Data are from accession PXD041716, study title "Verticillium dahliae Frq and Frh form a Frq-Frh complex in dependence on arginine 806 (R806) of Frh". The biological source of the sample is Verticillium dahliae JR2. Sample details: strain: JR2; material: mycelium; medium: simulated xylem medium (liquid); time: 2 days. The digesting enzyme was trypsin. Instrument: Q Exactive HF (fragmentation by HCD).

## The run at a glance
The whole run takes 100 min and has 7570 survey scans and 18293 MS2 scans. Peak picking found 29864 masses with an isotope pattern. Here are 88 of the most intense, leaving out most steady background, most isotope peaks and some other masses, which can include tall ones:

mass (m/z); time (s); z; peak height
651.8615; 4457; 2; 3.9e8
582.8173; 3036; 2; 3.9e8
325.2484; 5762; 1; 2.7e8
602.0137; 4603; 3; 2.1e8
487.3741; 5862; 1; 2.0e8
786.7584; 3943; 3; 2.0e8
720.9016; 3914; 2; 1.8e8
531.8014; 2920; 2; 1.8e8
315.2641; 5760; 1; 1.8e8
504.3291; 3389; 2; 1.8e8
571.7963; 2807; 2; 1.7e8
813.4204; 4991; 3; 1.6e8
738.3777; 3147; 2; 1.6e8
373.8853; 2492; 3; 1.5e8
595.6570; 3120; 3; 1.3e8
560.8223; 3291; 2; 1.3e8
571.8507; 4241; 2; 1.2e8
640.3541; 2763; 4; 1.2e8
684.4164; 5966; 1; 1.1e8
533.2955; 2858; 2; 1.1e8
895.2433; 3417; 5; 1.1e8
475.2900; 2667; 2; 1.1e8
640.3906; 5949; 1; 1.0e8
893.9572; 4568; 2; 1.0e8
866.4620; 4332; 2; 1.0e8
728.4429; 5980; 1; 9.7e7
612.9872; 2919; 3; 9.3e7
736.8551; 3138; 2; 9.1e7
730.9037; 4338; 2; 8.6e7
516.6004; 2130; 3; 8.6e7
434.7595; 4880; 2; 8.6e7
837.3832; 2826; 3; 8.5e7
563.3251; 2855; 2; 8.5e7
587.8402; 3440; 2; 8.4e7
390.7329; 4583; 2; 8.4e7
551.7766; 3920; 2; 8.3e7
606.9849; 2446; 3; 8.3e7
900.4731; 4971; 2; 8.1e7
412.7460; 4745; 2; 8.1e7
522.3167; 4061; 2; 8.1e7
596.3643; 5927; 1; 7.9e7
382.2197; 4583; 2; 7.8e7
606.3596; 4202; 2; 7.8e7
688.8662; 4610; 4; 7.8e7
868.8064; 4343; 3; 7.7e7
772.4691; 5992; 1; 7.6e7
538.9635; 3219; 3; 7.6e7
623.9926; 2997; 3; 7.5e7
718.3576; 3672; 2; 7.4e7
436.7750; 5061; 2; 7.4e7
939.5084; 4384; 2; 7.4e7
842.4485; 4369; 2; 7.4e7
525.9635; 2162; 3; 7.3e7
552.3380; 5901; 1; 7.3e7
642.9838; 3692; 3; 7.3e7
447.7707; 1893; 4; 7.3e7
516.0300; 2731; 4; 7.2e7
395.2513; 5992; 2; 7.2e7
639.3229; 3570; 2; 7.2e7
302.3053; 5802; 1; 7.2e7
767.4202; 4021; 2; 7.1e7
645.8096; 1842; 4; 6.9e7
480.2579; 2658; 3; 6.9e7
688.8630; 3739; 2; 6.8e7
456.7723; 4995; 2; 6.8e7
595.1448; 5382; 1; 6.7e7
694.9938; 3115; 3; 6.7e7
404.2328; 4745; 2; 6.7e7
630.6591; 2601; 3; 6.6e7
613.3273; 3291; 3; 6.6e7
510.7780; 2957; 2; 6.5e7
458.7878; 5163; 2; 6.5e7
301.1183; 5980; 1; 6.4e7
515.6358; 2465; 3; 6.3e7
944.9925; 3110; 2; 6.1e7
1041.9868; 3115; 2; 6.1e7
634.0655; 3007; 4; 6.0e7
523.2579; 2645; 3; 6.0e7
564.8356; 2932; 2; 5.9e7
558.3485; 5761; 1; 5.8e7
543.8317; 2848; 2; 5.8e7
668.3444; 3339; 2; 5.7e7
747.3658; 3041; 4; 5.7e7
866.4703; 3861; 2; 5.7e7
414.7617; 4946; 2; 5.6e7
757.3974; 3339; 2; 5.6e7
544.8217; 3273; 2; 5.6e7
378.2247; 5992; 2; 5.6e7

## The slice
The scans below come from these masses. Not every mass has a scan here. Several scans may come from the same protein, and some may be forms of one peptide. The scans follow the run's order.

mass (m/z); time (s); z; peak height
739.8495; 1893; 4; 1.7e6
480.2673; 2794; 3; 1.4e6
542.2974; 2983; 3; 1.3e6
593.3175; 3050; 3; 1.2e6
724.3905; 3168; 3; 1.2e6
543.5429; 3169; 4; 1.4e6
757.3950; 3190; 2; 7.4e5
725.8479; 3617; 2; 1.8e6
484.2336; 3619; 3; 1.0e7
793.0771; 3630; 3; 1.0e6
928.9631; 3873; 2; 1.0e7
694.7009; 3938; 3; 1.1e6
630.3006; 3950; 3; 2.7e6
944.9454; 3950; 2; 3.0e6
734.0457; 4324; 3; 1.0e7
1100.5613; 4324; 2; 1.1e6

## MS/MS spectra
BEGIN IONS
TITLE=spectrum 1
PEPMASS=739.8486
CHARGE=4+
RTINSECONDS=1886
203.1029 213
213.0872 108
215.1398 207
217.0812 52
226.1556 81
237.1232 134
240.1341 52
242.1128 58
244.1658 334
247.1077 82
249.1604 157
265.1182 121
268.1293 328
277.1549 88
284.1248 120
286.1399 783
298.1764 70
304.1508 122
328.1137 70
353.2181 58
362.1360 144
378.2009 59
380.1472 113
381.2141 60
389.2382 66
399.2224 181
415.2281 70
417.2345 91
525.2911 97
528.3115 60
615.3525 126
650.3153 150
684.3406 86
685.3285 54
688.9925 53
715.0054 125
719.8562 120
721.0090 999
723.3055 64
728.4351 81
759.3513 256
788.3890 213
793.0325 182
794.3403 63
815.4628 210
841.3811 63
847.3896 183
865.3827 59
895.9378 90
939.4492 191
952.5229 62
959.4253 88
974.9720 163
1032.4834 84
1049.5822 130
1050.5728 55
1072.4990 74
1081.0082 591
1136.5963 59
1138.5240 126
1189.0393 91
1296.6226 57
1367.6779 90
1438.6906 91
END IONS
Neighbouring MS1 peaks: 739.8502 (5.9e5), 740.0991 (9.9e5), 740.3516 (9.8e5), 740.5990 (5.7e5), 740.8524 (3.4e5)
Peptide candidates: {"TTTLYTDPDASSQHAAC[+57.0215]SPHSLSLGNPK": 0.99}
Interpreted peaks: 203.1029 (b2), 213.0872 (DP internal), 215.1398 (TL internal), 217.0812 (TD internal), 226.1556 (y2-H2O), 237.1232 (YT-CO internal), 244.1658 (y2), 247.1077 (YT-H2O internal), 249.1604 (LY-CO internal), 265.1182 (YT internal), 277.1549 (LY internal), 284.1248 (PDA internal), 286.1399 (b3-H2O), 304.1508 (b3), 328.1137 (DPD internal), 362.1360 (YTD-H2O internal), 378.2009 (TLY internal), 380.1472 (YTD internal), 389.2382 (a4), 399.2224 (b4-H2O), 415.2281 (y4), 417.2345 (b4), 525.2911 (y10++), 528.3115 (y5), 615.3525 (y6), 650.3153 (y19+++), 684.3406 (y13++), 719.8562 (y14++), 721.0090 (y21+++), 728.4351 (y7), 759.3513 (y22+++), 788.3890 (y15++), 793.0325 (y23+++), 815.4628 (y8), 847.3896 (y24+++), 895.9378 (y17++), 939.4492 (y18++), 952.5229 (y9), 974.9720 (y19++), 1032.4834 (y20++), 1049.5822 (y10), 1072.4990 (y21-NH3++), 1081.0082 (y21++), 1138.5240 (y22++), 1189.0393 (y23++), 1367.6779 (y13)

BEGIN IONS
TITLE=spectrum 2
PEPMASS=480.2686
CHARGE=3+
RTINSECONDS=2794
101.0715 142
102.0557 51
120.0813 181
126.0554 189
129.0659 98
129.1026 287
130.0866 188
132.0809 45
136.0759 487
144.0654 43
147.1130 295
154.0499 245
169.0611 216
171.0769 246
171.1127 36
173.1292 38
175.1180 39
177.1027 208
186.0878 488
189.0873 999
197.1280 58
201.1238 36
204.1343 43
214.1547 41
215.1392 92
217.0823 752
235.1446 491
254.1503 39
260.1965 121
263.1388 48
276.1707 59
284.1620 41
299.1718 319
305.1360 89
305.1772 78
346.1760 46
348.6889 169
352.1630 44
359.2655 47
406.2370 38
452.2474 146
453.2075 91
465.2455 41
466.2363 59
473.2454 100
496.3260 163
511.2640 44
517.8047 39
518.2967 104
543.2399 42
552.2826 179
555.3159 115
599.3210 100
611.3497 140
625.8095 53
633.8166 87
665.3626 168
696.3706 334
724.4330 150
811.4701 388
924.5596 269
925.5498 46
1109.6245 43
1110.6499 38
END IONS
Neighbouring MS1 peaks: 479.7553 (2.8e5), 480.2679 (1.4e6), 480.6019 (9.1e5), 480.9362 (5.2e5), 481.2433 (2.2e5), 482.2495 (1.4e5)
Peptide candidates: {"SEIGQLSLDHVLK": 0.99}
Interpreted peaks: 101.0715 (imm. Q), 102.0557 (imm. E), 129.1026 (y1-H2O), 130.0866 (y1-NH3), 147.1130 (y1), 189.0873 (a2), 217.0823 (b2), 260.1965 (y2), 299.1718 (IGQ internal), 352.1630 (DHV internal), 359.2655 (y3), 406.2370 (y7++), 453.2075 (SLDH internal), 465.2455 (LDHV internal), 496.3260 (y4), 517.8047 (y9-H2O++), 518.2967 (y9-NH3++), 555.3159 (y10++), 611.3497 (y5), 724.4330 (y6), 811.4701 (y7), 924.5596 (y8), 1109.6245 (y10)

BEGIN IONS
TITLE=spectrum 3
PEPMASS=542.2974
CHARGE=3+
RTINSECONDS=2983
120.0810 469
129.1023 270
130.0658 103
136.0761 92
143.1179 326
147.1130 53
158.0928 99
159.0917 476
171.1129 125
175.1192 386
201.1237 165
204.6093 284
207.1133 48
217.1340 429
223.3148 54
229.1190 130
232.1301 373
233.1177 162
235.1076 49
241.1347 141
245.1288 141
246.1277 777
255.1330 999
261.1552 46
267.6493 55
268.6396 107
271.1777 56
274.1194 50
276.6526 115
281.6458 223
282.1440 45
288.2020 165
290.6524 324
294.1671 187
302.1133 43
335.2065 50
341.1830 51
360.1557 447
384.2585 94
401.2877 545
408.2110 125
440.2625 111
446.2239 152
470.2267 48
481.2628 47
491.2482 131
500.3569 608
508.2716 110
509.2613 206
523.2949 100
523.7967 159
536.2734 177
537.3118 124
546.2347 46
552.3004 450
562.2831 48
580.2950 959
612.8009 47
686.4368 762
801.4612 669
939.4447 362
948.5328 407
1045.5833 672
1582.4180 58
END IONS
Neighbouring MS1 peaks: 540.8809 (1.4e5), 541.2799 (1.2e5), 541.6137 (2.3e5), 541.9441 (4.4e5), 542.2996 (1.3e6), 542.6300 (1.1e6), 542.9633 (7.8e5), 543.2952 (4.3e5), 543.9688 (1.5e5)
Peptide candidates: {"RHNTAPFDWVILR": 0.99}
Interpreted peaks: 120.0810 (imm. F), 158.0928 (y1-NH3), 159.0917 (imm. W), 175.1192 (y1), 204.6093 (b3++), 217.1340 (PF-CO internal), 245.1288 (PF internal), 246.1277 (b4-H2O++), 255.1330 (b4++), 271.1777 (y2-NH3), 274.1194 (DW-CO internal), 281.6458 (b5-H2O++), 288.2020 (y2), 290.6524 (b5++), 294.1671 (b2), 302.1133 (DW internal), 335.2065 (y5-NH3++), 360.1557 (PFD internal), 384.2585 (y3-NH3), 401.2877 (y3), 408.2110 (b3), 470.2267 (b8++), 481.2628 (a4), 491.2482 (b4-H2O), 500.3569 (y4), 509.2613 (b4), 523.2949 (y8++), 546.2347 (PFDW internal), 552.3004 (a5), 562.2831 (b5-H2O), 580.2950 (b5), 612.8009 (b10++), 686.4368 (y5), 801.4612 (y6), 939.4447 (b8), 948.5328 (y7), 1045.5833 (y8)

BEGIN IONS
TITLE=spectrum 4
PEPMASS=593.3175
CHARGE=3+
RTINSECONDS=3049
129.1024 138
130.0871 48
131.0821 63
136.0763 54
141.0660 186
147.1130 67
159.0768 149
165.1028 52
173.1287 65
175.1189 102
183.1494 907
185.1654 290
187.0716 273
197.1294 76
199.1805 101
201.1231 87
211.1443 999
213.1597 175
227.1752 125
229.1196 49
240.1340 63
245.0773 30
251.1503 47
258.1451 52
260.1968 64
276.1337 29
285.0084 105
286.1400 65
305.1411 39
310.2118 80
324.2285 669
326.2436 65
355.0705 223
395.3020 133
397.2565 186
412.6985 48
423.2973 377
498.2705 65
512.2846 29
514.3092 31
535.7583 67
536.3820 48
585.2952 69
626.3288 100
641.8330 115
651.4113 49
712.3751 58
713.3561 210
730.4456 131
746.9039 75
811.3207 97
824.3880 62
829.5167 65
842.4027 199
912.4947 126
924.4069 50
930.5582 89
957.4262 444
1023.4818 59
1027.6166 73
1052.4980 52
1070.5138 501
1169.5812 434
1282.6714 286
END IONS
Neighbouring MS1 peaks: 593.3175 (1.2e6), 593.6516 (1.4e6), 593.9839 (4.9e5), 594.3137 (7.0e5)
Peptide candidates: {"ADVPIIVIDESNDHLK": 0.99}
Interpreted peaks: 129.1024 (y1-H2O), 130.0871 (y1-NH3), 147.1130 (y1), 159.0768 (a2), 187.0716 (b2), 258.1451 (a3), 260.1968 (y2), 286.1400 (b3), 310.2118 (VPI internal), 324.2285 (PII internal), 326.2436 (IIV internal), 397.2565 (y3), 412.6985 (y7-H2O++), 423.2973 (VPII internal), 498.2705 (y13+++), 512.2846 (y4), 535.7583 (y9++), 536.3820 (PIIVI internal), 585.2952 (y10++), 626.3288 (y5), 641.8330 (y11++), 651.4113 (PIIVID internal), 713.3561 (y6), 746.9039 (y13++), 824.3880 (y7-H2O), 842.4027 (y7), 957.4262 (y8), 1052.4980 (y9-H2O), 1070.5138 (y9), 1169.5812 (y10), 1282.6714 (y11)

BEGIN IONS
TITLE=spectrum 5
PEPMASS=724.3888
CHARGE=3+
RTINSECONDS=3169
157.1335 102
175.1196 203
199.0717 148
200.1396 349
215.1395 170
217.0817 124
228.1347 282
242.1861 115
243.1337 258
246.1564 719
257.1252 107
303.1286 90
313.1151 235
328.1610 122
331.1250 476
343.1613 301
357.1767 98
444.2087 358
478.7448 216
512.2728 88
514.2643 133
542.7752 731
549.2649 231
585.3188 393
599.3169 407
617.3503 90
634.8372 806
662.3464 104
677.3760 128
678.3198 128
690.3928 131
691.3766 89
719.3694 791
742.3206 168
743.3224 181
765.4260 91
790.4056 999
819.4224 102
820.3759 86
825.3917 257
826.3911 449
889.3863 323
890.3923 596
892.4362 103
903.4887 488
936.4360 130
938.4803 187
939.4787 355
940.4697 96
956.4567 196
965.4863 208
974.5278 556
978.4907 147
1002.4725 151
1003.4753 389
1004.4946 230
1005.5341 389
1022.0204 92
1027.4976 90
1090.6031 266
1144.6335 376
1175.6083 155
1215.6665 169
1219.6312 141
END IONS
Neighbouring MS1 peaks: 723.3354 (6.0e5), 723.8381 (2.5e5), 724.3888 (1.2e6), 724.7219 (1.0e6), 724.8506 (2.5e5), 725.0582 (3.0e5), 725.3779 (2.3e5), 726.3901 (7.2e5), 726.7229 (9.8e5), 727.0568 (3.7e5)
Peptide candidates: {"KLFSVDEHAGIAIAGLTSDAR": 0.99}
Interpreted peaks: 175.1196 (y1), 215.1395 (LT internal), 242.1861 (b2), 246.1564 (y2), 478.7448 (b8++), 514.2643 (b9++), 542.7752 (b10++), 549.2649 (y5), 599.3169 (b11++), 634.8372 (b12++), 662.3464 (y6), 691.3766 (b13++), 719.3694 (y7), 790.4056 (y8), 819.4224 (b7), 903.4887 (y9), 938.4803 (b8-H2O), 965.4863 (y19++), 974.5278 (y10), 1022.0204 (y20++), 1144.6335 (y12), 1215.6665 (y13)

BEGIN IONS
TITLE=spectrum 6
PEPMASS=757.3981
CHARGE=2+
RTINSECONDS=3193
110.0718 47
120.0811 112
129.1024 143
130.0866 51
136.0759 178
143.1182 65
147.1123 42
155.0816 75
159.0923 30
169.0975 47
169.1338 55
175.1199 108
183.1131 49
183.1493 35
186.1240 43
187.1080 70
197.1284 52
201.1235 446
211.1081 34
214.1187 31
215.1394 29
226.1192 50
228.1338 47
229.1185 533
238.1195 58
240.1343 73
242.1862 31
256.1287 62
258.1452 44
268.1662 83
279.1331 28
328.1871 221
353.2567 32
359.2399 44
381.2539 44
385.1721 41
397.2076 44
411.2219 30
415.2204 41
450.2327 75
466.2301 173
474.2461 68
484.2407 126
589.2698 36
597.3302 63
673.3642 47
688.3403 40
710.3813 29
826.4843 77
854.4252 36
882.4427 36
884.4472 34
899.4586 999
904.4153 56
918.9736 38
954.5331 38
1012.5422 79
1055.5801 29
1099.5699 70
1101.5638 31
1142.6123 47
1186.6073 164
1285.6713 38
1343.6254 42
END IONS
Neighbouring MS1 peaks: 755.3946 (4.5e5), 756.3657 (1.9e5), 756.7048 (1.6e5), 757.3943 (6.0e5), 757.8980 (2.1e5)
Peptide candidates: {"DIVSSIPENAEALR": 0.99}
Interpreted peaks: 169.0975 (VS-H2O internal), 175.1199 (y1), 187.1080 (VS internal), 201.1235 (a2), 211.1081 (b2-H2O), 229.1185 (b2), 328.1871 (b3), 359.2399 (y3), 397.2076 (b4-H2O), 415.2204 (b4), 450.2327 (y8++), 484.2407 (b5-H2O), 597.3302 (b6-H2O), 673.3642 (y6), 899.4586 (y8), 1012.5422 (y9), 1099.5699 (y10), 1186.6073 (y11), 1285.6713 (y12)

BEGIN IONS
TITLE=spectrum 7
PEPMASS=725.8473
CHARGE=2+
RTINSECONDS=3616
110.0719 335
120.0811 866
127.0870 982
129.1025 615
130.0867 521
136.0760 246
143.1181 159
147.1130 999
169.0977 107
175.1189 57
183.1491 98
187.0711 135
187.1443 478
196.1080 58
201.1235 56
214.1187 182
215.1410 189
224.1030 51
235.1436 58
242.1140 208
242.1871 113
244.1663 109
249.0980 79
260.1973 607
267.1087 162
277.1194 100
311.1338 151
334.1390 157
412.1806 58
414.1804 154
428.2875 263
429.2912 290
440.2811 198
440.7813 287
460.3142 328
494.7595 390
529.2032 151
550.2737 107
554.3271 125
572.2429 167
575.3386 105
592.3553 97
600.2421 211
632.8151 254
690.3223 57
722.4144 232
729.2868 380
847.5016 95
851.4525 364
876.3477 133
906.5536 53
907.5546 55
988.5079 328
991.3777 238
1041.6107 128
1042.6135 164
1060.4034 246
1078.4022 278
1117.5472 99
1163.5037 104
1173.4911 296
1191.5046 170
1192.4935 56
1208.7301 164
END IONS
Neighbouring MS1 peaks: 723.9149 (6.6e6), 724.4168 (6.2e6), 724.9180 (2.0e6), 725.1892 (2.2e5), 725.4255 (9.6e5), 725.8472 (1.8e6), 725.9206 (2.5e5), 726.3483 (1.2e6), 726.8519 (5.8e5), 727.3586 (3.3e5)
Peptide candidates: {"ADFEHEFDSLLK": 0.99}
Interpreted peaks: 110.0719 (imm. H), 120.0811 (imm. F), 129.1025 (y1-H2O), 130.0867 (y1-NH3), 147.1130 (y1), 187.0711 (b2), 201.1235 (SL internal), 242.1871 (y2-H2O), 249.0980 (EH-H2O internal), 260.1973 (y2), 267.1087 (EH internal), 277.1194 (FE internal), 334.1390 (b3), 414.1804 (FEH internal), 460.3142 (y4), 494.7595 (y8++), 529.2032 (DFEH internal), 550.2737 (y9-H2O++), 572.2429 (a5), 575.3386 (y5), 600.2421 (b5), 632.8151 (y10++), 690.3223 (y11++), 722.4144 (y6), 729.2868 (b6), 851.4525 (y7), 876.3477 (b7), 988.5079 (y8), 991.3777 (b8), 1060.4034 (b9-H2O), 1078.4022 (b9), 1117.5472 (y9), 1163.5037 (a10), 1173.4911 (b10-H2O), 1191.5046 (b10)

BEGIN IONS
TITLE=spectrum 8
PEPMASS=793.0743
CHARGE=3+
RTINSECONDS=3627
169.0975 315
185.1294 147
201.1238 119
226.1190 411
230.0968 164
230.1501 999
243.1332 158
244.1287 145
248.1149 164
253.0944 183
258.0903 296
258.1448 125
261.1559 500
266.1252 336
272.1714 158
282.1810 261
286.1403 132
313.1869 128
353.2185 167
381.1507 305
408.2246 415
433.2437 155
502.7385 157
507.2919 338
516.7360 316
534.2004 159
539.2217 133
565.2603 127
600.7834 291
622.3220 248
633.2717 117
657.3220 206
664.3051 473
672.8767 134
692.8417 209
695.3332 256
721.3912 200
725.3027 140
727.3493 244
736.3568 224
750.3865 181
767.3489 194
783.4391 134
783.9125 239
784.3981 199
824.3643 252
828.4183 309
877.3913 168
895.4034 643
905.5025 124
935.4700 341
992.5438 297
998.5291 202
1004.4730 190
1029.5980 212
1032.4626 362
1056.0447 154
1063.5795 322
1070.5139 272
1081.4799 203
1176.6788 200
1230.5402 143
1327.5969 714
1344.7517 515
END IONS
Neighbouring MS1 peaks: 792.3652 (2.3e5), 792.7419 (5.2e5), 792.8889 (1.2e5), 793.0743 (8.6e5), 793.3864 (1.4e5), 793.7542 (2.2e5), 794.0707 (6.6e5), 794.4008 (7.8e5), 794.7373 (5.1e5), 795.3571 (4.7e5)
Peptide candidates: {"AGHDGTWVAHPALASIAVDVFNK as its M+1 isotope": 0.99}
Interpreted peaks: 169.0975 (PA internal), 185.1294 (AL internal), 201.1238 (SI internal), 244.1287 (y2-NH3), 248.1149 (b3-H2O), 253.0944 (HD internal), 261.1559 (y2), 266.1252 (b3), 282.1810 (PAL internal), 286.1403 (AVD internal), 353.2185 (PALA internal), 381.1507 (b4), 408.2246 (y3), 507.2919 (y4), 516.7360 (b10++), 539.2217 (b6), 565.2603 (b11++), 600.7834 (b12++), 622.3220 (y5), 657.3220 (b13++), 672.8767 (y13++), 692.8417 (b14++), 721.3912 (y6), 725.3027 (b7), 727.3493 (b15-H2O++), 736.3568 (b15++), 824.3643 (b8), 828.4183 (b17++), 877.3913 (b9-H2O), 895.4034 (b9), 905.5025 (y8), 935.4700 (b19++), 992.5438 (y9), 998.5291 (y19++), 1004.4730 (a10), 1032.4626 (b10), 1056.0447 (y20++), 1063.5795 (y10), 1176.6788 (y11), 1344.7517 (y13)

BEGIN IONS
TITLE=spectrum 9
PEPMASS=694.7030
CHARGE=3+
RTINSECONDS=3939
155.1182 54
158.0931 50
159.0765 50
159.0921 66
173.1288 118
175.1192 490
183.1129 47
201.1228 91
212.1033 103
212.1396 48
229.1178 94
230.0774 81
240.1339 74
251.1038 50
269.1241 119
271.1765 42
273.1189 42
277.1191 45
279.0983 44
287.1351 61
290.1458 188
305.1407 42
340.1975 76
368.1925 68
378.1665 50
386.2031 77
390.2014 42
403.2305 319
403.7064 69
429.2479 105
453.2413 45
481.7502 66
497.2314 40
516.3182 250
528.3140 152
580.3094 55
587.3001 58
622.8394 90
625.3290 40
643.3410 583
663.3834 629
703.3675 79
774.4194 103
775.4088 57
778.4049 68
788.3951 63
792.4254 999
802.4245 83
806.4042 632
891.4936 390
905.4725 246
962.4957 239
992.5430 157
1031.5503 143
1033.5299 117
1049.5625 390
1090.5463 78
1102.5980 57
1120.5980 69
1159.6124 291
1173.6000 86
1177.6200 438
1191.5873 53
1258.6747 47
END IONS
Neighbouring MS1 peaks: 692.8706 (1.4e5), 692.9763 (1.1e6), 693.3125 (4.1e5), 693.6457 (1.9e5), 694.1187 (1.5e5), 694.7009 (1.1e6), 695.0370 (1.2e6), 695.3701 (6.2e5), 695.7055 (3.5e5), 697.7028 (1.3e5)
Peptide candidates: {"KAASAVDYVGAGTVEFILDR": 0.99}
Interpreted peaks: 158.0931 (y1-NH3), 159.0765 (AS internal), 173.1288 (TV-CO internal), 175.1192 (y1), 183.1129 (b2-NH3), 201.1228 (TV internal), 229.1178 (VE internal), 251.1038 (DY-CO internal), 271.1765 (b3), 273.1189 (y2-NH3), 277.1191 (EF internal), 279.0983 (DY internal), 287.1351 (GAGT internal), 290.1458 (y2), 340.1975 (b4-H2O), 378.1665 (VDY internal), 386.2031 (y3-NH3), 390.2014 (EFI internal), 403.2305 (y3), 403.7064 (b8++), 429.2479 (b5), 453.2413 (b9++), 481.7502 (b10++), 516.3182 (y4), 528.3140 (b6), 580.3094 (y11-H2O++), 587.3001 (b13-H2O++), 625.3290 (b7-H2O), 643.3410 (b7), 663.3834 (y5), 774.4194 (y6-H2O), 778.4049 (a8), 788.3951 (b8-H2O), 792.4254 (y6), 806.4042 (b8), 891.4936 (y7), 905.4725 (b9), 962.4957 (b10), 992.5430 (y8), 1031.5503 (y9-H2O), 1033.5299 (b11), 1049.5625 (y9), 1090.5463 (b12), 1102.5980 (y10-H2O), 1120.5980 (y10), 1159.6124 (y11-H2O), 1173.6000 (b13-H2O), 1177.6200 (y11), 1258.6747 (y12-H2O)

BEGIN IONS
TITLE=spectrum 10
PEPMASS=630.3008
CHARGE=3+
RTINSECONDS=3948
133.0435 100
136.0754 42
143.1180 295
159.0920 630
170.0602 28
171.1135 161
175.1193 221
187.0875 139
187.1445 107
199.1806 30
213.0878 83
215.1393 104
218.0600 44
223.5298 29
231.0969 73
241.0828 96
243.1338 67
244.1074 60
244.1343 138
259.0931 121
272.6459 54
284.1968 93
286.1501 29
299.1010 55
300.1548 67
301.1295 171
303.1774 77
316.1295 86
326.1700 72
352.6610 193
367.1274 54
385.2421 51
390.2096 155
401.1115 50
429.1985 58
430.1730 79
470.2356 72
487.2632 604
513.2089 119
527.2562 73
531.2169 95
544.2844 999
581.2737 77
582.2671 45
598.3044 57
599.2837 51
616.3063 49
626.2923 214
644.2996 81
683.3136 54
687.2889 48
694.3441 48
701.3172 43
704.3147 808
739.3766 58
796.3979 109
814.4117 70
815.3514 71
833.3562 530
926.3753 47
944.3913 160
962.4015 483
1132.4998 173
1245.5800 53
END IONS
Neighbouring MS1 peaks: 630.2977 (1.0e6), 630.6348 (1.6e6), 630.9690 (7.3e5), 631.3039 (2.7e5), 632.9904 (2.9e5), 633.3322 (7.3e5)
Peptide candidates: {"GGWETILGIEEC[+57.0215]GPSQR": 0.99}
Interpreted peaks: 133.0435 (imm. C(cam)), 143.1180 (LG-CO internal), 159.0920 (imm. W), 171.1135 (LG internal), 175.1193 (y1), 187.1445 (TI-CO internal), 213.0878 (ET-H2O internal), 215.1393 (TI internal), 218.0600 (C[+57.0215]G internal), 231.0969 (ET internal), 241.0828 (EE-H2O internal), 243.1338 (IE internal), 244.1074 (GW internal), 244.1343 (y4++), 259.0931 (EE internal), 272.6459 (y5++), 284.1968 (ILG internal), 286.1501 (y2-NH3), 300.1548 (GIE internal), 301.1295 (b3), 303.1774 (y2), 316.1295 (WE internal), 352.6610 (y6++), 385.2421 (TILG internal), 390.2096 (y3), 429.1985 (GIEE internal), 430.1730 (b4), 470.2356 (y4-NH3), 487.2632 (y4), 513.2089 (b5-H2O), 527.2562 (y5-NH3), 531.2169 (b5), 544.2844 (y5), 616.3063 (a6), 626.2923 (b6-H2O), 644.2996 (b6), 687.2889 (y6-NH3), 704.3147 (y6), 739.3766 (b7-H2O), 796.3979 (b8-H2O), 814.4117 (b8), 815.3514 (y7-H2O), 833.3562 (y7), 944.3913 (y8-H2O), 962.4015 (y8), 1132.4998 (y10), 1245.5800 (y11)

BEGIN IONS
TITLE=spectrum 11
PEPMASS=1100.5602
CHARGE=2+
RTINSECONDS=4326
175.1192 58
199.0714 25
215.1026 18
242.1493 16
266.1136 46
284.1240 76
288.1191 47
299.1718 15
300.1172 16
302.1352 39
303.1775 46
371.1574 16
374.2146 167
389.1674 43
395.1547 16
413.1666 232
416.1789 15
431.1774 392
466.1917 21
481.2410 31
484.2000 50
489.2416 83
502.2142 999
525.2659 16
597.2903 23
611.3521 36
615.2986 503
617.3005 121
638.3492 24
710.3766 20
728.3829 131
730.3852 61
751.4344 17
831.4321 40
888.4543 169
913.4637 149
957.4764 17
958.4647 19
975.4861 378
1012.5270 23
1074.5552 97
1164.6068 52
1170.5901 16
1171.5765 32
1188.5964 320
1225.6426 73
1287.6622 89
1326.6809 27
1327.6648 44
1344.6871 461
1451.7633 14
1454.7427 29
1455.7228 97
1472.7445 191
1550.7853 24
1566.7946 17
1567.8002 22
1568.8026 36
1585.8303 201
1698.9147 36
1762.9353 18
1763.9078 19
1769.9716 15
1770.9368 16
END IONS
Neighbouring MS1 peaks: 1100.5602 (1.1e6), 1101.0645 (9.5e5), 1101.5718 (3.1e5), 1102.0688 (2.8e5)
Peptide candidates: {"[+42.0106]-ATSEAILQGVNVSGTIQDAQR": 0.99}
Interpreted peaks: 175.1192 (y1), 215.1026 (b2), 242.1493 (LQ internal), 284.1240 (b3-H2O), 288.1191 (SEA internal), 299.1718 (LQG internal), 302.1352 (b3), 303.1775 (y2), 374.2146 (y3), 389.1674 (TSEA internal), 413.1666 (b4-H2O), 431.1774 (b4), 484.2000 (b5-H2O), 489.2416 (y4), 502.2142 (b5), 597.2903 (b6-H2O), 615.2986 (b6), 617.3005 (y5), 710.3766 (b7-H2O), 728.3829 (b7), 730.3852 (y6), 831.4321 (y7), 888.4543 (y8), 913.4637 (b9), 957.4764 (y9-H2O), 958.4647 (y9-NH3), 975.4861 (y9), 1012.5270 (b10), 1074.5552 (y10), 1170.5901 (y11-H2O), 1171.5765 (y11-NH3), 1188.5964 (y11), 1225.6426 (b12), 1287.6622 (y12), 1326.6809 (y13-H2O), 1327.6648 (y13-NH3), 1344.6871 (y13), 1454.7427 (y14-H2O), 1455.7228 (y14-NH3), 1472.7445 (y14), 1566.7946 (b16-NH3), 1567.8002 (b16-NH3 isotope), 1568.8026 (y15-NH3), 1585.8303 (y15), 1698.9147 (y16)

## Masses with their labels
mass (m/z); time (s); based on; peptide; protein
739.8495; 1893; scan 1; TTTLYTDPDASSQHAAC[+57.0215]SPHSLSLGNPK; Methylcrotonoyl-CoA carboxylase subunit alpha (A0A2J8FHI3)
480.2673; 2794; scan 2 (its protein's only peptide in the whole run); SEIGQLSLDHVLK; Band 7 domain-containing protein (A0A2J8BV00) (rests on one peptide)
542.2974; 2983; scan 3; RHNTAPFDWVILR; allantoicase (A0A444S0W1)
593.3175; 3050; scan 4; ADVPIIVIDESNDHLK; Carrier domain-containing protein (A0A444RPY1)
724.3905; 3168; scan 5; KLFSVDEHAGIAIAGLTSDAR; Proteasome subunit alpha type (A0A444RNK4)
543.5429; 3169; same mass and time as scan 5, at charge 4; KLFSVDEHAGIAIAGLTSDAR; Proteasome subunit alpha type (A0A444RNK4)
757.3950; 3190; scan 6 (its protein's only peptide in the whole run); DIVSSIPENAEALR; 5'-nucleotidase (A0A2J8E882) (rests on one peptide)
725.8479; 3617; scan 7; ADFEHEFDSLLK; allantoicase (A0A444S0W1)
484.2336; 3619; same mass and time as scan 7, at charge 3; ADFEHEFDSLLK; allantoicase (A0A444S0W1)
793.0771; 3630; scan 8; AGHDGTWVAHPALASIAVDVFNK as its M+1 isotope; Malate synthase (A0A2J8DR94)
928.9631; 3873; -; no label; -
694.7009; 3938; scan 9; KAASAVDYVGAGTVEFILDR; Methylcrotonoyl-CoA carboxylase subunit alpha (A0A2J8FHI3)
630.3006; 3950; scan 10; GGWETILGIEEC[+57.0215]GPSQR; allantoicase (A0A444S0W1)
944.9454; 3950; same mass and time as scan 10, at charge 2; GGWETILGIEEC[+57.0215]GPSQR; allantoicase (A0A444S0W1)
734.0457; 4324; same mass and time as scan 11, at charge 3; [+42.0106]-ATSEAILQGVNVSGTIQDAQR; Malate synthase (A0A2J8DR94)
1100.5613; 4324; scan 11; [+42.0106]-ATSEAILQGVNVSGTIQDAQR; Malate synthase (A0A2J8DR94)

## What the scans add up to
- Scans 1 and 9: 2 peptides of Methylcrotonoyl-CoA carboxylase subunit alpha (BJF96_g6294, A0A2J8FHI3). These scans cover residues 62-89 and 294-313 of its 726 residues.
- Scans 3, 7 and 10: 3 peptides of allantoicase (VDGE_03910, A0A444S0W1). These scans cover residues 91-103, 150-166 and 324-335 of its 362 residues.
- Scans 8 and 11: 2 peptides of Malate synthase (BJF96_g3770, A0A2J8DR94). These scans cover residues 2-22 and 362-384 of its 542 residues.